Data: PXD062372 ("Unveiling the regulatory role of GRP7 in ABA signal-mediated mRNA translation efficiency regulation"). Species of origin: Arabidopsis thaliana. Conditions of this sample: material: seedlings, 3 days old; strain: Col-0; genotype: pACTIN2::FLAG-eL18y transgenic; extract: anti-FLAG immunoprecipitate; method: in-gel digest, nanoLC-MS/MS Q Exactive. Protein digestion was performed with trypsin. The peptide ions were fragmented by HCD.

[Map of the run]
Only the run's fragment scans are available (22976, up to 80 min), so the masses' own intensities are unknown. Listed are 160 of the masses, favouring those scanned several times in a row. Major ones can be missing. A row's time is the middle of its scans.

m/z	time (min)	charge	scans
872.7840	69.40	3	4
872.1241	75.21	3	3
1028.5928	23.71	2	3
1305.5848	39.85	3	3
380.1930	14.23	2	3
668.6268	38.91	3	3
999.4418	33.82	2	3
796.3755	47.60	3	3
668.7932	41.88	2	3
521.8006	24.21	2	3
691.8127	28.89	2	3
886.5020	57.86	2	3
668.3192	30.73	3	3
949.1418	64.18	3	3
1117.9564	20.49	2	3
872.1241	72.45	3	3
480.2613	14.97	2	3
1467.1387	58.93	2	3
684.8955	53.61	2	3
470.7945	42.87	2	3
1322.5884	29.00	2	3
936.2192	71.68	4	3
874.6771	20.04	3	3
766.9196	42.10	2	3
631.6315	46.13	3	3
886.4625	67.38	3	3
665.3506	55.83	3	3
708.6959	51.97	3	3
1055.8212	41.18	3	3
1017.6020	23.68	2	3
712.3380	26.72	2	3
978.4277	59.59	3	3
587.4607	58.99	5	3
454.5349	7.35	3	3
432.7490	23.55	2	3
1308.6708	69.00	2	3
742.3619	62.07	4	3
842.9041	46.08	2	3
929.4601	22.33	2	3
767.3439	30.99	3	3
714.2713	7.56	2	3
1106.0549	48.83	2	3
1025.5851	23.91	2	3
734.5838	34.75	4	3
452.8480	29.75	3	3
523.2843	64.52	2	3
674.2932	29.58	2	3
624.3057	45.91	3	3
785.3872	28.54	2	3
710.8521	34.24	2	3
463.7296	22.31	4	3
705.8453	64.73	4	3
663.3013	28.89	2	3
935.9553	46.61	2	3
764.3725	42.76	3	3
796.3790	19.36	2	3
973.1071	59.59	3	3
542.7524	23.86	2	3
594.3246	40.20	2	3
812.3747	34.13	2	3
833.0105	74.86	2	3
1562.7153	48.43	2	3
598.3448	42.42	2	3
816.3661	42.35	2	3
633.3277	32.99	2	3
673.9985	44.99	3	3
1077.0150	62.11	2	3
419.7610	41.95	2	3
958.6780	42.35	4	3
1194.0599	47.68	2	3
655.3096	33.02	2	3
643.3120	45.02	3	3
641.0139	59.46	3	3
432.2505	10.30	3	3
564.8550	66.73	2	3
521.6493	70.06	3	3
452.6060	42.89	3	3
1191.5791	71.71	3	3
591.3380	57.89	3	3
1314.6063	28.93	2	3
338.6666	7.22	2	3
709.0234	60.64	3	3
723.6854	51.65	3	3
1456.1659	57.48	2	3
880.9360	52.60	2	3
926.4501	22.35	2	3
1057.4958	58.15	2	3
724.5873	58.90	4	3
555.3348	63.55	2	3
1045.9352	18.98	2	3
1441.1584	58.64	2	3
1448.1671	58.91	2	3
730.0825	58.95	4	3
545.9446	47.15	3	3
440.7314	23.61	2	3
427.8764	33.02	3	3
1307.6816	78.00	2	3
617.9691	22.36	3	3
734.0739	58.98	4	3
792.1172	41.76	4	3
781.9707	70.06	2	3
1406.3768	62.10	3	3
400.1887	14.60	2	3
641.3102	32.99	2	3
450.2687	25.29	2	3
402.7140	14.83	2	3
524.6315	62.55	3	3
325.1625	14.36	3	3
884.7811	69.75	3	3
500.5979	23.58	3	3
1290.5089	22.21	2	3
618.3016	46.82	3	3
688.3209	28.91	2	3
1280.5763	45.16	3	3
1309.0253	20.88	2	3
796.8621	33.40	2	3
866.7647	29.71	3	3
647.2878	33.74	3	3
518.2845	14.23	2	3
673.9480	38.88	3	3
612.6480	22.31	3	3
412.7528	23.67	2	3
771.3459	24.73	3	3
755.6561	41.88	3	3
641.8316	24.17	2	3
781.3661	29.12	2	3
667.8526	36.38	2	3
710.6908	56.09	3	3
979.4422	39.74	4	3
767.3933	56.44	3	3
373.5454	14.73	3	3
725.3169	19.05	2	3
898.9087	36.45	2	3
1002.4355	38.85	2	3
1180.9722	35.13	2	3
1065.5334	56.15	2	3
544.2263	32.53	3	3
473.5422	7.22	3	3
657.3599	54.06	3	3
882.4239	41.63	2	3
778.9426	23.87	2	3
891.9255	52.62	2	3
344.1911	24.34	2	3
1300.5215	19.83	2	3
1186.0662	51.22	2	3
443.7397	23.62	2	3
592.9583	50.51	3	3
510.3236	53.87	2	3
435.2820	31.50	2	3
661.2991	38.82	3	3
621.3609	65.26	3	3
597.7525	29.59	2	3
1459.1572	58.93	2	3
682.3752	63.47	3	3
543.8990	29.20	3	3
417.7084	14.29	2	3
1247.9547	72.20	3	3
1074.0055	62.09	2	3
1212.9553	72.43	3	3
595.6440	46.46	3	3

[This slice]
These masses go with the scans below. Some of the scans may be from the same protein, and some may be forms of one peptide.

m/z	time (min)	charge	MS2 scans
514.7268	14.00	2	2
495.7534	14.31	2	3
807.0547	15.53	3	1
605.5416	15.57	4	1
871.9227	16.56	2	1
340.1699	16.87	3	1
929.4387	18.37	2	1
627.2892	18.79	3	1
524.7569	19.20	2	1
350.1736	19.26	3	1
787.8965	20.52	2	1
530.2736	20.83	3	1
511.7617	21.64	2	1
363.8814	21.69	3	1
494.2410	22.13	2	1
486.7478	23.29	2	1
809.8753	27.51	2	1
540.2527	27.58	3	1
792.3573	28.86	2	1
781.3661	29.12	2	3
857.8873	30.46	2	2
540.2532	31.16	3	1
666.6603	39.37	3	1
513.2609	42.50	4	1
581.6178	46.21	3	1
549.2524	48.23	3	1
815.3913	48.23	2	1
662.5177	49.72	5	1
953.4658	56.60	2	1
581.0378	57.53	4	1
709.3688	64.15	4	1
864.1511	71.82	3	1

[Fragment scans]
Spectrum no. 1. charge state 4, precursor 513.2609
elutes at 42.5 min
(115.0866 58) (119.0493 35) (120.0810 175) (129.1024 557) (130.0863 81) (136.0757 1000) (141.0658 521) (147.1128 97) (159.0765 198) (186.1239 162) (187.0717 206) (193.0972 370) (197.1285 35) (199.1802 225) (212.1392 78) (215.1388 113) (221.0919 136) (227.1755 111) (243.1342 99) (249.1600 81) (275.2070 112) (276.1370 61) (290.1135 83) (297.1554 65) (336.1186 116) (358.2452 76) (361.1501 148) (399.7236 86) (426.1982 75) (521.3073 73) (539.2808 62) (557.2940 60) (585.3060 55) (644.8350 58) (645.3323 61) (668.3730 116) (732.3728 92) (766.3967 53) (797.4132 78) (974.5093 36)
Annotated peaks:
mz,ion
147.1128,y1
275.2070,y2
585.3060,y4
732.3728,y5
974.5093,y7
644.8350,y10(2+)
187.0717,b2
129.1024,y1-18
130.0863,y1-17
358.2452,y3-64
521.3073,y4-64
668.3730,y5-64
159.0765,a2
336.1186,int DGY
120.0810,immonium F
136.0757,immonium Y
645.3323,y10(2+) iso1
Ranking:
1. ADGYILEGKELEFYM[Oxidation]KK (high, 90%)
Source protein: Small ribosomal subunit protein eS8z (RPS8A, Q93VG5) (or a close relative)

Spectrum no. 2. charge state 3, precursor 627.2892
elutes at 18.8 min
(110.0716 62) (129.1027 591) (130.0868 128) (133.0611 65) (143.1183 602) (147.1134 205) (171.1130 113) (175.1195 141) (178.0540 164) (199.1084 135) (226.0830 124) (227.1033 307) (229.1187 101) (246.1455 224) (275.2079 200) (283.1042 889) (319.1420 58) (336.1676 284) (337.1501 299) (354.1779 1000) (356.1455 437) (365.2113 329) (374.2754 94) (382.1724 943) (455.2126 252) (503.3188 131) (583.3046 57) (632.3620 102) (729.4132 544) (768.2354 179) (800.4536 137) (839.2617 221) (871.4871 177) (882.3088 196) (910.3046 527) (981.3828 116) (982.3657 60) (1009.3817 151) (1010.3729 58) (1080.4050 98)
Annotated peaks:
mz,ion
147.1134,y1
275.2079,y2
374.2754,y3
503.3188,y4
632.3620,y5
729.4132,y6
365.2113,y6(2+)
800.4536,y7
871.4871,y8
768.2354,b7
839.2617,b8
910.3046,b9
1009.3817,b10
1080.4050,b11
129.1027,y1-18
130.0868,y1-17
882.3088,a9
981.3828,a10
356.1455,int PEE
455.2126,int PEEV
583.3046,int PEEVK
Ranking:
1. DGEEGEEAAVAAPEEVKK and a sodium ion in place of a proton (+21.982 Da), position not fixed by the fragments (high, 90%)
Source protein: Small ribosomal subunit protein eS8z (RPS8A, Q93VG5)

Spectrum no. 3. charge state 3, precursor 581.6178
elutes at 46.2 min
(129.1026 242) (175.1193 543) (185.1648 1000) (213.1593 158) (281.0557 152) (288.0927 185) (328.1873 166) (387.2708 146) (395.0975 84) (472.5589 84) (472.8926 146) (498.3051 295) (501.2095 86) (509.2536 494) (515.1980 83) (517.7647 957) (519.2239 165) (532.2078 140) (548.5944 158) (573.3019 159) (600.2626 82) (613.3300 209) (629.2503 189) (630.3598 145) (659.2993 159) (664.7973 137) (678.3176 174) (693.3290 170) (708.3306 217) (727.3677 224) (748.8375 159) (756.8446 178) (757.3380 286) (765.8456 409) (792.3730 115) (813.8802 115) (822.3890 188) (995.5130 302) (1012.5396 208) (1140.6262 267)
Annotated peaks:
mz,ion
175.1193,y1
387.2708,y3
708.3306,y12(2+)
472.5589,y12(3+)
765.8456,y13(2+)
822.3890,y14(2+)
548.5944,y14(3+)
213.1593,b2
328.1873,b3
519.2239,y9-17(2+)
600.2626,y10-18(2+)
756.8446,y13-18(2+)
757.3380,y13-17(2+)
813.8802,y14-17(2+)
185.1648,a2
Ranking:
1. VLDVVYNASNNELVR plus a calcium ion in place of two protons (+37.947 Da), site not determined (low, 40%)
Source protein: Small ribosomal subunit protein eS8z (RPS8A, Q93VG5), if the peptide is right

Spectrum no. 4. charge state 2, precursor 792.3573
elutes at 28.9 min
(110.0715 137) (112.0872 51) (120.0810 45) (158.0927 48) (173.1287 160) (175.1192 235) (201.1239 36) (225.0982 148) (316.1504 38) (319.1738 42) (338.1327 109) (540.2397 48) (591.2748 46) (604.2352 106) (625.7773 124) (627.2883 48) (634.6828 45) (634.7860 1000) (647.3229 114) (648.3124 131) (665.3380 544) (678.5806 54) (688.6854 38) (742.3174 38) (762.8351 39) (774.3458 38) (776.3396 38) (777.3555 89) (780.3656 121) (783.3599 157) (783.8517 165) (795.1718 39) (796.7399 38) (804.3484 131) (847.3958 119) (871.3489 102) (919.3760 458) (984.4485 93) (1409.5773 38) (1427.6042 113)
Annotated peaks: none made
Ranking: none found

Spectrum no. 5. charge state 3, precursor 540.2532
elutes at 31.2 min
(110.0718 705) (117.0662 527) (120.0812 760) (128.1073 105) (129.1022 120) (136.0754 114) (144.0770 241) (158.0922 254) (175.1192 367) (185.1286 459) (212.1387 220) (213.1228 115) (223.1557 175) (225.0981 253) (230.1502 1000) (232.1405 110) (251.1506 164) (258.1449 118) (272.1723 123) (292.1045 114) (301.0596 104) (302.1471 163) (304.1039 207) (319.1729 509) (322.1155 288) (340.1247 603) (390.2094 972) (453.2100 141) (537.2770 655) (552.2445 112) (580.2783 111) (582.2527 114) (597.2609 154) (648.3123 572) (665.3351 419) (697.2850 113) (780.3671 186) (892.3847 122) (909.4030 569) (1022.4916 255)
Annotated peaks:
mz,ion
175.1192,y1
232.1405,y2
319.1729,y3
390.2094,y4
537.2770,y5
665.3351,y6
780.3671,y7
909.4030,y8
1022.4916,y9
580.2783,y10(2+)
258.1449,b2
597.2609,b5
158.0922,y1-17
302.1471,y3-17
648.3123,y6-17
892.3847,y8-17
117.0662,a1
230.1502,a2
223.1557,int HI-28
225.0981,int SH
251.1506,int HI
322.1155,int DSH-18
340.1247,int DSH
453.2100,int LDSH
110.0718,immonium H
120.0812,immonium F
Ranking:
1. [Carbamidomethyl]-SLDSHIEDQFASGR (moderate, 70%)
Source protein: Small ribosomal subunit protein eS8z (RPS8A, Q93VG5), if the peptide is right

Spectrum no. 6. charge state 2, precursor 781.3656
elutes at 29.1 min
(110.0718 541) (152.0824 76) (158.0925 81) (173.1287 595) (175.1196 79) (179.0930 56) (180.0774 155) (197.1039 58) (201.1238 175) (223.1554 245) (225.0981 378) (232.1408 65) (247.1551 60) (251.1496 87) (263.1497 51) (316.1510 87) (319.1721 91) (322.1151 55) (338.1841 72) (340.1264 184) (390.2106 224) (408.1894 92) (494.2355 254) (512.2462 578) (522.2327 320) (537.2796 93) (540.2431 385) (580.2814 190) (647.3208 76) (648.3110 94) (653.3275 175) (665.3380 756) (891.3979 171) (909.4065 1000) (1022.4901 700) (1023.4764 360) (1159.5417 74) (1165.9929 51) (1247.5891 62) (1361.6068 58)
Annotated peaks:
mz,ion
175.1196,y1
232.1408,y2
319.1721,y3
390.2106,y4
537.2796,y5
665.3380,y6
909.4065,y8
1022.4901,y9
1159.5417,y10
580.2814,y10(2+)
1361.6068,y12
201.1238,b2
316.1510,b3
540.2431,b5
653.3275,b6
158.0925,y1-17
647.3208,y6-18
648.3110,y6-17
891.3979,y8-18
522.2327,b5-18
173.1287,a2
512.2462,a5
197.1039,int SH-28
223.1554,int HI-28
225.0981,int SH
251.1496,int HI
322.1151,int DSH-18
338.1841,int SHI
340.1264,int DSH
110.0718,immonium H
Ranking:
1. SLDSHIEDQFASGR (very high, 99%)
Source protein: Small ribosomal subunit protein eS8z (RPS8A, Q93VG5)

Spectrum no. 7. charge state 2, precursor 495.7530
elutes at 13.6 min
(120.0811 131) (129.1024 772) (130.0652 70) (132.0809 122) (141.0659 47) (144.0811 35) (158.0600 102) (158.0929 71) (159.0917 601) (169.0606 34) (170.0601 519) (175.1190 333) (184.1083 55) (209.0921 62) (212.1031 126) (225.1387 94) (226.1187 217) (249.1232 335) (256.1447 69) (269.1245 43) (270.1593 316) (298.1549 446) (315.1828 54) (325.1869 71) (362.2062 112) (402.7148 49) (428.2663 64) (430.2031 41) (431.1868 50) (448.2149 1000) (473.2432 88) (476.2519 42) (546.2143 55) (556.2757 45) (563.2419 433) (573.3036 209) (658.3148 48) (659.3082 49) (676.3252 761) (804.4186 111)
Annotated peaks:
mz,ion
175.1190,y1
448.2149,y4
563.2419,y5
676.3252,y6
804.4186,y7
402.7148,y7(2+)
315.1828,b2
428.2663,b3
158.0929,y1-17
430.2031,y4-18
431.1868,y4-17
546.2143,y5-17
658.3148,y6-18
298.1549,b2-17
159.0917,immonium W
Ranking:
1. WKIDGSER (very high, 99%)

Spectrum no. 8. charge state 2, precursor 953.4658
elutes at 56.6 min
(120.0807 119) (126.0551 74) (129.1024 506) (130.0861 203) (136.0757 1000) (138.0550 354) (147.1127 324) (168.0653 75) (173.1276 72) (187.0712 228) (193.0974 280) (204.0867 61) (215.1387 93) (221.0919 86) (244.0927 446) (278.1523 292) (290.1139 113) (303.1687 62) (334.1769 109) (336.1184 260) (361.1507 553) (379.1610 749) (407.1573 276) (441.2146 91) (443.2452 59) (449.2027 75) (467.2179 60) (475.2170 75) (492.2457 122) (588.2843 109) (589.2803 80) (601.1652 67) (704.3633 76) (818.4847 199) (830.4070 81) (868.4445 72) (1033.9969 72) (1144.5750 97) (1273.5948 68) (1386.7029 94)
Compared with scan 1, this peptide measures about 144.10 Da lighter. Recurring here: scan 1's b2 and y1. Moved by the same mass: that scan's y4 to 441.2146 (y3 here), y5 to 588.2843 (y4 here), y7 to 830.4070 (y6 here).
Annotated peaks:
mz,ion
147.1127,y1
278.1523,y2
441.2146,y3
588.2843,y4
830.4070,y6
1144.5750,y9
1273.5948,y10
1386.7029,y11
187.0712,b2
244.0927,b3
407.1573,b4
129.1024,y1-18
130.0861,y1-17
379.1610,a4
193.0974,int GY-28
221.0919,int GY
334.1769,int GYI
336.1184,int DGY
449.2027,int DGYI
120.0807,immonium F
136.0757,immonium Y
Ranking:
1. ADGYILEGKELEFYMK (very high, 99%)
Source protein: Small ribosomal subunit protein eS8z (RPS8A, Q93VG5) (or a close relative)

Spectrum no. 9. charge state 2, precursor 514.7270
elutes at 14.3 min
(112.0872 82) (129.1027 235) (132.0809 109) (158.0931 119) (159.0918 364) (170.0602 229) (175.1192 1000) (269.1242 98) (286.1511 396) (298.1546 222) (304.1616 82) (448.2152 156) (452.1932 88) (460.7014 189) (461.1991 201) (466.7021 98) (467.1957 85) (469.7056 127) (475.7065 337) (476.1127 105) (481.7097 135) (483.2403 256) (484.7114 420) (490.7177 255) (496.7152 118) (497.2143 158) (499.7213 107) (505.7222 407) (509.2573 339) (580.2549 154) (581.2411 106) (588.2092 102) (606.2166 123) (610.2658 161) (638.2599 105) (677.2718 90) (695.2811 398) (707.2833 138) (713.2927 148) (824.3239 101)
Annotated peaks:
mz,ion
175.1192,y1
304.1616,y2
448.2152,y4
581.2411,b4
638.2599,b5
158.0931,y1-17
286.1511,y2-18
298.1546,b2-17
707.2833,b6-18
610.2658,a5
505.7222,prec-18(2+)
112.0872,immonium R-17
159.0918,immonium W
Ranking:
1. WKIDGSER plus a calcium ion in place of two protons (+37.947 Da), site not determined (high, 90%)

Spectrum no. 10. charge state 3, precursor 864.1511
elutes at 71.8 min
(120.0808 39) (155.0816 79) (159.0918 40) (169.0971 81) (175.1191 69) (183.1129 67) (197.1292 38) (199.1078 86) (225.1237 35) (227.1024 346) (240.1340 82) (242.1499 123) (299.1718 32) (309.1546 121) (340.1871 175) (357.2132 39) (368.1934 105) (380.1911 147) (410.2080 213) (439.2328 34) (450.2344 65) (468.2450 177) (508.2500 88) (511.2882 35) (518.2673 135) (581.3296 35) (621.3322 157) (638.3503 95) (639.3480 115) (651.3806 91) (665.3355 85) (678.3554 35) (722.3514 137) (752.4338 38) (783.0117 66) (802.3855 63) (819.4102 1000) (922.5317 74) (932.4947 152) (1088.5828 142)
Annotated peaks:
mz,ion
175.1191,y1
518.2673,y5
665.3355,y6
722.3514,y7
819.4102,y8
410.2080,y8(2+)
932.4947,y9
1088.5828,y11
511.2882,b6
639.3480,b7
752.4338,b8
922.5317,b10
802.3855,y8-17
183.1129,b2-18
621.3322,b7-18
155.0816,int PG
169.0971,int AP
199.1078,int PE-28
227.1024,int PE
240.1340,int APA
242.1499,int QL
299.1718,int QLG
340.1871,int LPE
368.1934,int PAAQ
468.2450,int PELQ
581.3296,int PELQL
638.3503,int PELQLG
120.0808,immonium F
Ranking:
1. ISAPAAQLGLPELQLGVIPGFGGTQR (high, 90%)
Source protein: Peroxisomal fatty acid beta-oxidation multifunctional protein MFP2 (MFP2, Q9ZPI5)

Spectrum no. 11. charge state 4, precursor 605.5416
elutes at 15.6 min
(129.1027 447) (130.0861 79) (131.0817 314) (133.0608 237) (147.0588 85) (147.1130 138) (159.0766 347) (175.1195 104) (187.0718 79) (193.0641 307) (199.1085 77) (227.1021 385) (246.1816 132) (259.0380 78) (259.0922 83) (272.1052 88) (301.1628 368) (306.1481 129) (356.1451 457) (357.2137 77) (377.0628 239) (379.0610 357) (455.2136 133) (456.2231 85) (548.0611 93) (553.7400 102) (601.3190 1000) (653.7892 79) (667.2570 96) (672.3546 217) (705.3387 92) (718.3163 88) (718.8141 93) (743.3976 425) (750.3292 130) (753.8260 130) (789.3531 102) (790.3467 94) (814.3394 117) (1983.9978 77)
Annotated peaks:
mz,ion
147.1130,y1
246.1816,y2
601.3190,y5
301.1628,y5(2+)
672.3546,y6
743.3976,y7
159.0766,b2
653.7892,b13(2+)
718.3163,b14(2+)
753.8260,b15(2+)
789.3531,b16(2+)
129.1027,y1-18
130.0861,y1-17
357.2137,y3-18
131.0817,a2
187.0718,int GE
199.1085,int PE-28
227.1021,int PE
259.0922,int EE
356.1451,int PEE
455.2136,int PEEV
718.8141,b14(2+) iso1
Ranking:
1. SASSTKKDGEEGEEAAVAAPEEVK (high, 90%)
Source protein: Small ribosomal subunit protein eS8z (RPS8A, Q93VG5)

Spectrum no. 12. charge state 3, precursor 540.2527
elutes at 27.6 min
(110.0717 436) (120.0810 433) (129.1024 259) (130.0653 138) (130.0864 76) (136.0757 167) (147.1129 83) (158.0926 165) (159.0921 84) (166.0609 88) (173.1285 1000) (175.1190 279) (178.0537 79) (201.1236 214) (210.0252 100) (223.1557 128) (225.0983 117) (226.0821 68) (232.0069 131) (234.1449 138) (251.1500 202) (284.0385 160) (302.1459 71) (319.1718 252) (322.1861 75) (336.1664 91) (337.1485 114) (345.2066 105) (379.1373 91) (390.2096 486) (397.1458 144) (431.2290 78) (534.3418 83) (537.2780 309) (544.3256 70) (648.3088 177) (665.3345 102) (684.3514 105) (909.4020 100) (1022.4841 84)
Annotated peaks:
mz,ion
175.1190,y1
319.1718,y3
390.2096,y4
537.2780,y5
665.3345,y6
909.4020,y8
1022.4841,y9
201.1236,b2
158.0926,y1-17
302.1459,y3-17
648.3088,y6-17
173.1285,a2
379.1373,int DSH[Carbamidomethyl]-18
397.1458,int DSH[Carbamidomethyl]
110.0717,immonium H
120.0810,immonium F
Ranking:
1. SLDSH[Carbamidomethyl]IEDQFASGR (low, 40%)
2. SLD[Carbamidomethyl]SHIEDQFASGR (very low, 25%)
3. [Carbamidomethyl]-SLDSHIEDQFASGR (very low, 10%)
Source protein: Small ribosomal subunit protein eS8z (RPS8A, Q93VG5), if the peptide is right

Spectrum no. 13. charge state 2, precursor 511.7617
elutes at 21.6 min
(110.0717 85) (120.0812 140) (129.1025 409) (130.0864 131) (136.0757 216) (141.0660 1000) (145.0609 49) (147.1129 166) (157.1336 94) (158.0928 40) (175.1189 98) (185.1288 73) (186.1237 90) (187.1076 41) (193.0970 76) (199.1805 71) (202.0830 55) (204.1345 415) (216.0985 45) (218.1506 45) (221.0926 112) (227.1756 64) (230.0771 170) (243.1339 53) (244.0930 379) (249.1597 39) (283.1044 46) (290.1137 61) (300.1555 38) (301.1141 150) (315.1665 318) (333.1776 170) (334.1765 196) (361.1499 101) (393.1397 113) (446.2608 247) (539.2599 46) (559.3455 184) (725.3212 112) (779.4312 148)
Annotated peaks:
mz,ion
147.1129,y1
204.1345,y2
333.1776,y3
446.2608,y4
559.3455,y5
779.4312,y7
244.0930,b2
301.1141,b3
129.1025,y1-18
130.0864,y1-17
186.1237,y2-18
187.1076,y2-17
315.1665,y3-18
283.1044,b3-18
216.0985,a2
193.0970,int GY-28
199.1805,int IL-28
221.0926,int GY
227.1756,int IL
243.1339,int LE
300.1555,int LEG
334.1765,int GYI
136.0757,immonium Y
Ranking:
1. [Carbamidomethyl]-ADGYILEGK (low, 45%)
2. AD[Carbamidomethyl]GYILEGK (very low, 30%)
Source protein: Small ribosomal subunit protein eS8z (RPS8A, Q93VG5) (or a close relative), if the peptide is right

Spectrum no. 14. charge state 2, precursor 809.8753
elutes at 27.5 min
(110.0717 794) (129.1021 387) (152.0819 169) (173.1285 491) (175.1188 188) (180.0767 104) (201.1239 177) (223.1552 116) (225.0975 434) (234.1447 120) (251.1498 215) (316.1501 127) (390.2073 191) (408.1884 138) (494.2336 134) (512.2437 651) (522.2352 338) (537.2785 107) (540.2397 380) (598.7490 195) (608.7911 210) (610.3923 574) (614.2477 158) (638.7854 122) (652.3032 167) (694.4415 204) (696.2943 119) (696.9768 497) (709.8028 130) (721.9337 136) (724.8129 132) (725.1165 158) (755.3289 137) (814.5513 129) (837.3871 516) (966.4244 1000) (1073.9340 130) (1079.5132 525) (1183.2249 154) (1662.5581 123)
Against scan 6, the neutral mass is about 57.02 Da heavier. The peaks in common include that scan's b2, b3, b5, y1, y4 and y5. Moved by the same mass, divided by the ion's charge: scan 6's y8 to 966.4244, y9 to 1079.5132, y10(2+) to 608.7911.
Annotated peaks:
mz,ion
175.1188,y1
390.2073,y4
537.2785,y5
837.3871,y7
966.4244,y8
1079.5132,y9
608.7911,y10(2+)
652.3032,y11(2+)
201.1239,b2
316.1501,b3
540.2397,b5
522.2352,b5-18
173.1285,a2
512.2437,a5
223.1552,int HI-28
225.0975,int SH
251.1498,int HI
110.0717,immonium H
Ranking:
1. SLDSHIED[Carbamidomethyl]QFASGR (moderate, 70%)
Source protein: Small ribosomal subunit protein eS8z (RPS8A, Q93VG5), if the peptide is right

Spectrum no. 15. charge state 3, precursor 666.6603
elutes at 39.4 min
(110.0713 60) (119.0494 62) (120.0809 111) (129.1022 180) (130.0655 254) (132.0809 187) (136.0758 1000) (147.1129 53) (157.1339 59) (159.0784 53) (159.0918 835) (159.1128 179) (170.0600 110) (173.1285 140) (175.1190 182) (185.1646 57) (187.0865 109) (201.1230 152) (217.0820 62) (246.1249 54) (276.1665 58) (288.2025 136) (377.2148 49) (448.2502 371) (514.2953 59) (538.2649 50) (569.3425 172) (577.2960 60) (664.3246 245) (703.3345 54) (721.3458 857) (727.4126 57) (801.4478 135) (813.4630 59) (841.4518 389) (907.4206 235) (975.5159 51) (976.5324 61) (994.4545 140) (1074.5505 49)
Annotated peaks:
mz,ion
175.1190,y1
276.1665,y2
377.2148,y3
448.2502,y4
577.2960,y5
664.3246,y6
721.3458,y7
907.4206,y8
994.4545,y9
569.3425,b5
727.4126,b7
841.4518,b8
703.3345,y7-18
157.1339,a2
813.4630,a8
217.0820,int DT
136.0758,immonium Y
159.0918,immonium W
Ranking:
1. ALRLDTGNYSWGSEATTR (very high, 99%)
Source protein: Small ribosomal subunit protein eS8z (RPS8A, Q93VG5)

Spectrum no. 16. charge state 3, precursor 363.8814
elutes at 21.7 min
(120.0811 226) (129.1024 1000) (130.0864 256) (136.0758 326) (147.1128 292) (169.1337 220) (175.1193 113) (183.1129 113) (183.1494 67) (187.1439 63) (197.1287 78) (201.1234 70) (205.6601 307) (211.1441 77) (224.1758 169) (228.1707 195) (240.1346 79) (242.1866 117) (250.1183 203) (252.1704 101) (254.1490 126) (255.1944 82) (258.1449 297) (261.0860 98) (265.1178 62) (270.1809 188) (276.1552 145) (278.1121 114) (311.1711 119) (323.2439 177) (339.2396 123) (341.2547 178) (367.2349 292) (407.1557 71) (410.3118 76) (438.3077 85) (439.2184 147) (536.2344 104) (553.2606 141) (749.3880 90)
Annotated peaks:
mz,ion
147.1128,y1
276.1552,y2
439.2184,y3
553.2606,y4
749.3880,y6
228.1707,b2
341.2547,b3
438.3077,b4
129.1024,y1-18
130.0864,y1-17
258.1449,y2-18
536.2344,y4-17
211.1441,b2-17
323.2439,b3-18
410.3118,a4
311.1711,int PVN
339.2396,int KLP
407.1557,int NYE
136.0758,immonium Y
Ranking:
1. VKLPVNYEK (very high, 99%)
Source protein: Protein MAK16 homolog (At1g23280, F4I4Q1)

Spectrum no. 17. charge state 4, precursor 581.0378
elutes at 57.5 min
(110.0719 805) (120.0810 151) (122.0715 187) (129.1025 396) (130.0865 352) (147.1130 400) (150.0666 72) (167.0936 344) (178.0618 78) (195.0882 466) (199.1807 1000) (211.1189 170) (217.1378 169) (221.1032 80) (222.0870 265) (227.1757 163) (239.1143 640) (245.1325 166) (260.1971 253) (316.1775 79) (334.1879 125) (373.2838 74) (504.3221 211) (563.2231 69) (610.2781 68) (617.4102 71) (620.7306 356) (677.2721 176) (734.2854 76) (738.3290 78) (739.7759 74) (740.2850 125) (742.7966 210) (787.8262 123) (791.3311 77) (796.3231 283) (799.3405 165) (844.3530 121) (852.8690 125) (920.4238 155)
Annotated peaks: none made
Ranking: unassigned

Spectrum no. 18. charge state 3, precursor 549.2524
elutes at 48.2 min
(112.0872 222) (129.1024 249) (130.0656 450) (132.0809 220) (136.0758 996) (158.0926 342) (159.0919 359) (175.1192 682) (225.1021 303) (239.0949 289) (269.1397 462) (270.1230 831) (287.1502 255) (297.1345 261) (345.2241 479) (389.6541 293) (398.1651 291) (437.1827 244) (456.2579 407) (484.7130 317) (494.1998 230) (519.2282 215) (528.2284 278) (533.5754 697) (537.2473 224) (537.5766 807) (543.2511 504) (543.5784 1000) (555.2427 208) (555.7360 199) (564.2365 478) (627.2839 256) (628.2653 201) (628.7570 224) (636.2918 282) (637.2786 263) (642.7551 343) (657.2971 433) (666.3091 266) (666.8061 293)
Annotated peaks:
mz,ion
175.1192,y1
345.2241,y3
484.7130,y8(2+)
528.2284,y9(2+)
666.3091,y11(2+)
158.0926,y1-17
494.1998,y4-18
519.2282,y9-18(2+)
657.2971,y11-18(2+)
297.1345,b2-18
642.7551,b10-17(2+)
287.1502,a2
543.2511,prec-18(3+)
543.5784,prec-17(3+)
112.0872,immonium R-17
136.0758,immonium Y
159.0919,immonium W
666.8061,y11(2+) iso1
Ranking:
1. QWYLSHYGVELGR, carrying a calcium ion in place of two protons (+37.947 Da) at an undetermined site (low, 40%)
Source protein: Small ribosomal subunit protein eS8z (RPS8A, Q93VG5), if the peptide is right

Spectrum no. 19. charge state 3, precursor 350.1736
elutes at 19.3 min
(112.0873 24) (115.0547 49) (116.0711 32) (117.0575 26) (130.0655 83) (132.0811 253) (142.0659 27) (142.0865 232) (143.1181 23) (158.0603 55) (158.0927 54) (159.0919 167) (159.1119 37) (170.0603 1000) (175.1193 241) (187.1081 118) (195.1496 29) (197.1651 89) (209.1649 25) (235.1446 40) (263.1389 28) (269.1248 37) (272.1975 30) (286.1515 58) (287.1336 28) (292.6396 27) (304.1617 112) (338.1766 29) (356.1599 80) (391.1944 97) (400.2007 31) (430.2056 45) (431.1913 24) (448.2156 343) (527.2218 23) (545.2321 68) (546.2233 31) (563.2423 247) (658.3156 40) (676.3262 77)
Against scan 7, the neutral mass is about 58.01 Da heavier. The peaks in common include scan 7's y1, y4, y5 and y6.
Annotated peaks:
mz,ion
175.1193,y1
304.1617,y2
391.1944,y3
448.2156,y4
563.2423,y5
676.3262,y6
658.3156,b5
158.0927,y1-17
286.1515,y2-18
287.1336,y2-17
430.2056,y4-18
431.1913,y4-17
545.2321,y5-18
356.1599,b2-17
292.6396,b4-17(2+)
112.0873,immonium R-17
159.0919,immonium W
Ranking:
1. WK[Carboxymethyl]IDGSER (moderate, 70%)

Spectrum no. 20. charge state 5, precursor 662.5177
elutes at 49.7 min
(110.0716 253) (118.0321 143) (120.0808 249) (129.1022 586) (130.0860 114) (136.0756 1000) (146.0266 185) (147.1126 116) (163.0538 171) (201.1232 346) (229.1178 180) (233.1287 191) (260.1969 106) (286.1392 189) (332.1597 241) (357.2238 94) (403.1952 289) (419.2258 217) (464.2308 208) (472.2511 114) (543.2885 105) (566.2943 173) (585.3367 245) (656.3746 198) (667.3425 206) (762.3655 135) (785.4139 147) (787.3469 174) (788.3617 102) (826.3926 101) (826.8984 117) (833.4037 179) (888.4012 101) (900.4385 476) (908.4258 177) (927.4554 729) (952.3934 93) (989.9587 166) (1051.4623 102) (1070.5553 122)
Annotated peaks: none made
Ranking: not identified

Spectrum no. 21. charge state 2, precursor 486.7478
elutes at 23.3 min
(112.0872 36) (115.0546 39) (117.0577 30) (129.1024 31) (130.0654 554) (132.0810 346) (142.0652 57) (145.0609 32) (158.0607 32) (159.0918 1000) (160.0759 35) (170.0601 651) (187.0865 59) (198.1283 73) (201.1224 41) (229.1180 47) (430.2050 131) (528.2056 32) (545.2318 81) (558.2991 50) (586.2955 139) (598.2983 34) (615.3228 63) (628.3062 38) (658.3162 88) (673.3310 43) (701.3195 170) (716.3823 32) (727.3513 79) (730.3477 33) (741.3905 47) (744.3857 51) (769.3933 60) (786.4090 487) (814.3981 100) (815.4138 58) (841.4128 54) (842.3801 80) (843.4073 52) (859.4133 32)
Annotated peaks:
mz,ion
430.2050,y4
545.2318,y5
658.3162,y6
786.4090,y7
528.2056,y5-17
769.3933,y7-17
112.0872,immonium R-17
159.0918,immonium W
Ranking:
1. WKIDGS[Dehydrated]ER (low, 50%)
2. WKIDGSE[Dehydrated]R (very low, 35%)

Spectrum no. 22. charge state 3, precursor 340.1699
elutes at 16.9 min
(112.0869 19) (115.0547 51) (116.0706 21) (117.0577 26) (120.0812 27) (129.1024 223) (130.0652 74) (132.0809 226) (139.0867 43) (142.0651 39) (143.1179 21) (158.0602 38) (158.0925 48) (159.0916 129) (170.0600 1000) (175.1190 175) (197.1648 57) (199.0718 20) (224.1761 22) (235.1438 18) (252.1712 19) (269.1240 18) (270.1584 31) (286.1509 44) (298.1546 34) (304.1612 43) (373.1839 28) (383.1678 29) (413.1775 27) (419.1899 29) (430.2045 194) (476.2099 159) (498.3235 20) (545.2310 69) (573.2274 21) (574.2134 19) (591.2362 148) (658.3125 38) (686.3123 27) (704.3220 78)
Against scan 7, this peptide measures about 28.00 Da heavier. The peaks in common include scan 7's y1. Shifted by that mass: scan 7's y4 to 476.2099, y5 to 591.2362, y6 to 704.3220.
Annotated peaks:
mz,ion
175.1190,y1
304.1612,y2
419.1899,y3
476.2099,y4
591.2362,y5
704.3220,y6
158.0925,b2(2+)
286.1509,y2-18
573.2274,y5-18
574.2134,y5-17
686.3123,y6-18
298.1546,b2-17
112.0869,immonium R-17
159.0916,immonium W
Ranking:
1. WKIDGS[Formyl]ER (high, 90%)

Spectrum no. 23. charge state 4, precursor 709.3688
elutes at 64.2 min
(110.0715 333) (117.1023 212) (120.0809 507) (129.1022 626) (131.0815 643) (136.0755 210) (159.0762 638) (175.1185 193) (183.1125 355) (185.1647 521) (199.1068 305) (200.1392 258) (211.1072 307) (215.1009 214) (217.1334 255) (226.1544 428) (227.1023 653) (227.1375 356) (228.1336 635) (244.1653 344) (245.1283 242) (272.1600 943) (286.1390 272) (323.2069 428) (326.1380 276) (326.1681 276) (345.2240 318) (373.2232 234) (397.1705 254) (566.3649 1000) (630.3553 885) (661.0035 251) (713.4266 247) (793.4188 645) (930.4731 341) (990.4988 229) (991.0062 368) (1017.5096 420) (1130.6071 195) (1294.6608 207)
Annotated peaks:
mz,ion
175.1185,y1
345.2240,y3
630.3553,y6
793.4188,y7
930.4731,y8
1017.5096,y9
990.4988,y16(2+)
159.0762,b2
272.1600,b3
131.0815,a2
244.1653,a3
200.1392,int VQ-28
215.1009,int VD
217.1334,int PF-28
228.1336,int VQ
245.1283,int PF
286.1390,int VDA
373.2232,int PFK
110.0715,immonium H
120.0809,immonium F
136.0755,immonium Y
991.0062,y16(2+) iso1
Ranking:
1. SAIVQVDAAPFKQWYLSHYGVELGR (high, 90%)
Source protein: Small ribosomal subunit protein eS8z (RPS8A, Q93VG5)

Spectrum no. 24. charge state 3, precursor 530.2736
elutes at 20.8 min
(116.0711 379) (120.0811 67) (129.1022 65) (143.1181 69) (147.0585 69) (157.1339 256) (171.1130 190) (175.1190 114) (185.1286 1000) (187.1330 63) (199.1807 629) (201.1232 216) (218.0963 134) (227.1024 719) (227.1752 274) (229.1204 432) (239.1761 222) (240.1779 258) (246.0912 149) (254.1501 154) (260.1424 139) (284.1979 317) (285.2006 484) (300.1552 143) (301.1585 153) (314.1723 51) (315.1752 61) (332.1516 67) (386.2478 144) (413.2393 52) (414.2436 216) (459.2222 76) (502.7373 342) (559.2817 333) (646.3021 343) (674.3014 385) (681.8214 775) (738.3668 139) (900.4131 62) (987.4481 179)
Annotated peaks:
mz,ion
175.1190,y1
674.3014,y6
459.2222,y8(2+)
502.7373,y9(2+)
559.2817,y10(2+)
646.3021,y11(2+)
681.8214,y12(2+)
738.3668,y13(2+)
227.1752,b2
900.4131,y8-17
987.4481,y9-17
199.1807,a2
Ranking:
1. LLAC[Propionamide]ISSRPGQC[Carbamidomethyl]GR (high, 90%)
Source protein: Small ribosomal subunit protein eS8z (RPS8A, Q93VG5)

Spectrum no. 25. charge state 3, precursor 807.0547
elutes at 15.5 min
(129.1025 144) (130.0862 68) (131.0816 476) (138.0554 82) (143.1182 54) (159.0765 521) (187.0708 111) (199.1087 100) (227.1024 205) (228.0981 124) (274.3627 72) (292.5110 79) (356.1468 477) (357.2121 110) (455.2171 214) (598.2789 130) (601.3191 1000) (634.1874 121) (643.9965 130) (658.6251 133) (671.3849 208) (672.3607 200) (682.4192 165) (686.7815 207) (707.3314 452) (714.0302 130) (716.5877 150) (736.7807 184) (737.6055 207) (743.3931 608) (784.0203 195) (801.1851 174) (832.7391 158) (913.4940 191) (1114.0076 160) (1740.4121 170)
Same neutral mass as scan 11, in a different charge state and at about the same time. The peaks in common include that scan's b2, y5, y6 and y7.
Annotated peaks:
mz,ion
601.3191,y5
672.3607,y6
743.3931,y7
913.4940,y9
159.0765,b2
129.1025,y1-18
130.0862,y1-17
357.2121,y3-18
228.0981,b3-18
131.0816,a2
187.0708,int GE
199.1087,int PE-28
227.1024,int PE
356.1468,int PEE
455.2171,int PEEV
Ranking:
1. SASSTKKDGEEGEEAAVAAPEEVK (low, 60%)
Source protein: Small ribosomal subunit protein eS8z (RPS8A, Q93VG5), if the peptide is right

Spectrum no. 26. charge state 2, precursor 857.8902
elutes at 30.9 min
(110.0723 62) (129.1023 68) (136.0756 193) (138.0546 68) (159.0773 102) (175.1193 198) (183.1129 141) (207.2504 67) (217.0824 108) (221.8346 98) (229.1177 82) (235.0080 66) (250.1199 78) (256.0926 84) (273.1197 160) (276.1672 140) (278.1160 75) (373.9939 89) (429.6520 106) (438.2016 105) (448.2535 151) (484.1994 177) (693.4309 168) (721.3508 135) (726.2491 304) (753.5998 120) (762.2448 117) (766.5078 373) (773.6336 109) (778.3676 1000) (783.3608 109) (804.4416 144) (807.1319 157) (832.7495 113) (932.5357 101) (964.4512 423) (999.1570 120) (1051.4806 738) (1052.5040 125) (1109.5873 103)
Against scan 15, the neutral mass is about 283.19 Da lighter. Shared peaks include that scan's y1, y2 and y4.
Annotated peaks:
mz,ion
175.1193,y1
276.1672,y2
448.2535,y4
721.3508,y6
778.3676,y7
964.4512,y8
1051.4806,y9
229.1177,b2
484.1994,b5-17
159.0773,int TG
217.0824,int DT
250.1199,int NY-28
273.1197,int TGN
278.1160,int NY
136.0756,immonium Y
Ranking:
1. LDTGNYSWGSE[Carbamidomethyl]ATTR (moderate, 75%)
Source protein: Small ribosomal subunit protein eS8z (RPS8A, Q93VG5), if the peptide is right

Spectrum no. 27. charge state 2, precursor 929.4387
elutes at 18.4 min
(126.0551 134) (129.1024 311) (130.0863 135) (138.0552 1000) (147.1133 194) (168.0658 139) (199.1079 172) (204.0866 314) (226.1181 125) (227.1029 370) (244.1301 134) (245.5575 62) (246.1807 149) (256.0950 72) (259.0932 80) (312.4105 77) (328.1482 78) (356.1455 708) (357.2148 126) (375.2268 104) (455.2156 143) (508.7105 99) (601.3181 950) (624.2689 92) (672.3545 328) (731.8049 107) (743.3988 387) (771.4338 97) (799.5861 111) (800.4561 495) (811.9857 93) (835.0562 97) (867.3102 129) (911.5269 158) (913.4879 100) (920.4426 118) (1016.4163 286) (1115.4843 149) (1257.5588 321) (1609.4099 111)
Relative to scan 11, this peptide measures about 561.27 Da lighter. The peaks in common include that scan's y1, y2, y5, y6 and y7. Shifted by that mass, divided by the ion's charge: scan 11's b16(2+) to 508.7105 (b10(2+) here).
Annotated peaks:
mz,ion
147.1133,y1
246.1807,y2
375.2268,y3
601.3181,y5
672.3545,y6
743.3988,y7
913.4879,y9
244.1301,b2
1016.4163,b10
508.7105,b10(2+)
1115.4843,b11
1257.5588,b13
129.1024,y1-18
130.0863,y1-17
357.2148,y3-18
226.1181,b2-18
227.1029,b2-17
920.4426,prec-18(2+)
259.0932,int EE
356.1455,int PEE
455.2156,int PEEV
Ranking:
1. KDGEEGEEAAVAAPEEVK (very high, 99%)
Source protein: Small ribosomal subunit protein eS8z (RPS8A, Q93VG5)

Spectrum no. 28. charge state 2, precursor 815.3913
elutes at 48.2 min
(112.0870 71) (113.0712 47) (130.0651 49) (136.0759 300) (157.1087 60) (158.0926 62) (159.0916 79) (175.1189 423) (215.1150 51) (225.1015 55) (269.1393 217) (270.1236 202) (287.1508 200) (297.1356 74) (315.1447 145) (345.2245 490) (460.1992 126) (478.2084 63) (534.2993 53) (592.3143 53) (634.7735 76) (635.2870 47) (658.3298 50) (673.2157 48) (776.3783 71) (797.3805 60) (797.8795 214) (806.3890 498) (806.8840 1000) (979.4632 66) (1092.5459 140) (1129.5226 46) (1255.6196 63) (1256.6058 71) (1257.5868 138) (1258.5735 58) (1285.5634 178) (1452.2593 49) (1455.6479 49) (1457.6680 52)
Annotated peaks: none made
Ranking: none found

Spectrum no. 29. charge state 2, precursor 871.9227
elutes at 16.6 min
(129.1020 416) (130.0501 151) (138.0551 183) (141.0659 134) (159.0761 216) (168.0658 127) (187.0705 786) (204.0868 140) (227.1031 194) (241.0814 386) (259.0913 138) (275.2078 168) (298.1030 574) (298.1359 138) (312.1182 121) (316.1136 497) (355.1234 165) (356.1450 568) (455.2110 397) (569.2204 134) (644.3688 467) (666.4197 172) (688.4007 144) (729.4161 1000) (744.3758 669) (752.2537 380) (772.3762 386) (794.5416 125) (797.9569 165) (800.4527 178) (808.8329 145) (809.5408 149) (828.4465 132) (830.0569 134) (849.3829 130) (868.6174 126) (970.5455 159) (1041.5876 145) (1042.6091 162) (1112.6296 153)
Compared with scan 2, the neutral mass is about 137.01 Da lighter. The peaks in common include scan 2's y2, y6 and y7.
Annotated peaks:
mz,ion
275.2078,y2
729.4161,y6
800.4527,y7
970.5455,y9
1041.5876,y10
1112.6296,y11
187.0705,b2
316.1136,b3
129.1020,y1-18
298.1030,b3-18
355.1234,b4-18
159.0761,a2
356.1450,int PEE
455.2110,int PEEV
Ranking:
1. GEEGEEAAVAAPEEVKK (very high, 99%)
Source protein: Small ribosomal subunit protein eS8z (RPS8A, Q93VG5)

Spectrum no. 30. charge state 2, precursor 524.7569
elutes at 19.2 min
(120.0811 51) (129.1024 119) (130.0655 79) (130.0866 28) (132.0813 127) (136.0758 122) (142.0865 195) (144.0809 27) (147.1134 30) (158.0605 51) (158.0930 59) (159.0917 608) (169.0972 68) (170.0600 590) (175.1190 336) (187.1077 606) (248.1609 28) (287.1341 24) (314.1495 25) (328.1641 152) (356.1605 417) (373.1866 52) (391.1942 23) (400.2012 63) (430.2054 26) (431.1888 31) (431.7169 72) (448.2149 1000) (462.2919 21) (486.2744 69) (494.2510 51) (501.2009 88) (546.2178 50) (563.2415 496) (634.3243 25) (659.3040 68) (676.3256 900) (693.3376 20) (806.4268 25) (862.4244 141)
Compared with scan 7, this peptide measures about 58.01 Da heavier. Recurring here: that scan's y1, y4, y5 and y6. Shifted by that mass, divided by the ion's charge: scan 7's b2 to 373.1866, b3 to 486.2744, y7 to 862.4244, y7(2+) to 431.7169.
Annotated peaks:
mz,ion
175.1190,y1
391.1942,y3
448.2149,y4
563.2415,y5
676.3256,y6
862.4244,y7
431.7169,y7(2+)
373.1866,b2
486.2744,b3
158.0930,y1-17
287.1341,y2-17
430.2054,y4-18
431.1888,y4-17
546.2178,y5-17
659.3040,y6-17
356.1605,b2-17
159.0917,immonium W
Ranking:
1. WK[Carboxymethyl]IDGSER (moderate, 75%)

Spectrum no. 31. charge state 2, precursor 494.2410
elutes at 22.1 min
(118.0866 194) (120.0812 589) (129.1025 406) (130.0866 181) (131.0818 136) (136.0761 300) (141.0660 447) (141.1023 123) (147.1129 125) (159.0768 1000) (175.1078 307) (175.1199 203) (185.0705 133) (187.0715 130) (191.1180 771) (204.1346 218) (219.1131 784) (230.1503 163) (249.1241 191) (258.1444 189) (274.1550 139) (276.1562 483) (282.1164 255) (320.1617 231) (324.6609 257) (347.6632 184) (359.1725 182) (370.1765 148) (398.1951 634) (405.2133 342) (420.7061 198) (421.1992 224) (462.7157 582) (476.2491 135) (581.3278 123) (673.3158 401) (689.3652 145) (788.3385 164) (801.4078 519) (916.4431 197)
Annotated peaks:
mz,ion
147.1129,y1
204.1346,y2
581.3278,y5
801.4078,y7
916.4431,y8
187.0715,b2
129.1025,y1-18
130.0866,y1-17
159.0768,a2
136.0761,immonium Y
Ranking:
1. ADGYILEGK plus a sodium ion in place of a proton (+21.982 Da), site not determined (high, 90%)
Source protein: Small ribosomal subunit protein eS8z (RPS8A, Q93VG5) (or a close relative)

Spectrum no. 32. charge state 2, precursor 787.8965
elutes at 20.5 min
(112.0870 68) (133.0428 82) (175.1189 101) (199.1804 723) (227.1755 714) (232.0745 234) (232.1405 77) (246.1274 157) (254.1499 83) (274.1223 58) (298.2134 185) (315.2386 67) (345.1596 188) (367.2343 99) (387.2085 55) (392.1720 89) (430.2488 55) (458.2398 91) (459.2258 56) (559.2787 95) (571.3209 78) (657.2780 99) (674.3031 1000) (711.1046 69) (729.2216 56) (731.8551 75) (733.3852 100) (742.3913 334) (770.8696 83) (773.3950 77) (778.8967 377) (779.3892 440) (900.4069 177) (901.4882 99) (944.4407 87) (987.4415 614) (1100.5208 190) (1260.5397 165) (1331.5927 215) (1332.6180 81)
Relative to scan 24, the neutral mass is about 14.02 Da lighter. Recurring here: that scan's b2, y1, y6, y8(2+) and y10(2+).
Annotated peaks:
mz,ion
175.1189,y1
232.1405,y2
392.1720,y3
674.3031,y6
459.2258,y8(2+)
559.2787,y10(2+)
227.1755,b2
298.2134,b3
458.2398,b4
571.3209,b5
901.4882,b8
657.2780,y6-17
900.4069,y8-17
987.4415,y9-17
1100.5208,y10-17
1260.5397,y11-17
1331.5927,y12-17
199.1804,a2
430.2488,a4
778.8967,prec-18(2+)
779.3892,prec-17(2+)
232.0745,int AC[Carbamidomethyl]
246.1274,int C[Carbamidomethyl]I-28
274.1223,int C[Carbamidomethyl]I
345.1596,int LAC[Carbamidomethyl]
112.0870,immonium R-17
133.0428,immonium C(cam)
Ranking:
1. LLAC[Carbamidomethyl]ISSRPGQC[Carbamidomethyl]GR (very high, 99%)
Source protein: Small ribosomal subunit protein eS8z (RPS8A, Q93VG5)

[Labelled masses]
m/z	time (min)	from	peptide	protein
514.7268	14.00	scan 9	WKIDGSER, carrying a calcium ion in place of two protons (+37.947 Da) at an undetermined site	-
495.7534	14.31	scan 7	WKIDGSER	-
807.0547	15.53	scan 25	SASSTKKDGEEGEEAAVAAPEEVK (uncertain)	RPS8A, if the peptide is right
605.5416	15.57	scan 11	SASSTKKDGEEGEEAAVAAPEEVK	RPS8A
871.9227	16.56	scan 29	GEEGEEAAVAAPEEVKK	RPS8A
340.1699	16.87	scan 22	WKIDGS[Formyl]ER	-
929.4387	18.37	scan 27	KDGEEGEEAAVAAPEEVK	RPS8A
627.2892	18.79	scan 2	DGEEGEEAAVAAPEEVKK, carrying a sodium ion in place of a proton (+21.982 Da) at an undetermined site	RPS8A
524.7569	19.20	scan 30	WK[Carboxymethyl]IDGSER (uncertain)	-
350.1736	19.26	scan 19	WK[Carboxymethyl]IDGSER (uncertain)	-
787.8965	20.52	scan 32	LLAC[Carbamidomethyl]ISSRPGQC[Carbamidomethyl]GR	RPS8A
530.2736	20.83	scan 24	LLAC[Propionamide]ISSRPGQC[Carbamidomethyl]GR	RPS8A
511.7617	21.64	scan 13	[Carbamidomethyl]-ADGYILEGK (only a guess)	RPS8A (or a close relative), if the peptide is right
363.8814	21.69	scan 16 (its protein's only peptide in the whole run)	VKLPVNYEK	Protein MAK16 homolog (F4I4Q1) (rests on one peptide)
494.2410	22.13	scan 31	ADGYILEGK + a sodium ion in place of a proton (+21.982 Da) (site open)	RPS8A (or a close relative)
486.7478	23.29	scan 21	WKIDGS[Dehydrated]ER (site uncertain)	-
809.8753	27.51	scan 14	SLDSHIED[Carbamidomethyl]QFASGR (uncertain)	RPS8A, if the peptide is right
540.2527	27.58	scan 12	SLDSH[Carbamidomethyl]IEDQFASGR (only a guess)	RPS8A, if the peptide is right
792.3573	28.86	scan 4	not assigned	-
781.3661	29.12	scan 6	SLDSHIEDQFASGR	RPS8A
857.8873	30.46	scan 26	LDTGNYSWGSE[Carbamidomethyl]ATTR (uncertain)	RPS8A, if the peptide is right
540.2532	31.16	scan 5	[Carbamidomethyl]-SLDSHIEDQFASGR (uncertain)	RPS8A, if the peptide is right
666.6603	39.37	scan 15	ALRLDTGNYSWGSEATTR	RPS8A
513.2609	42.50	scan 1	ADGYILEGKELEFYM[Oxidation]KK	RPS8A (or a close relative)
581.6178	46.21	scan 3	VLDVVYNASNNELVR + a calcium ion in place of two protons (+37.947 Da) (site open) (only a guess)	RPS8A, if the peptide is right
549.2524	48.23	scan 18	QWYLSHYGVELGR, carrying a calcium ion in place of two protons (+37.947 Da) at an undetermined site (only a guess)	RPS8A, if the peptide is right
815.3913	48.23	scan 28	not assigned	-
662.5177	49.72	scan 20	not assigned	-
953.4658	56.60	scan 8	ADGYILEGKELEFYMK	RPS8A (or a close relative)
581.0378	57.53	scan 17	not assigned	-
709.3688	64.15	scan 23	SAIVQVDAAPFKQWYLSHYGVELGR	RPS8A
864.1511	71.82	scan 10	ISAPAAQLGLPELQLGVIPGFGGTQR	MFP2

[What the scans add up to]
- Scans 1, 2, 6, 8, 11, 15, 23, 24, 27, 29, 31 and 32: 11 peptides of Small ribosomal subunit protein eS8z (RPS8A, Q93VG5). These scans cover residues 58-75, 100-124, 128-152 and 168-212 of its 222 residues. 3 of the peptides could also come from a close relative. Scans 3, 5, 12, 13, 14, 18, 25 and 26 may belong here too.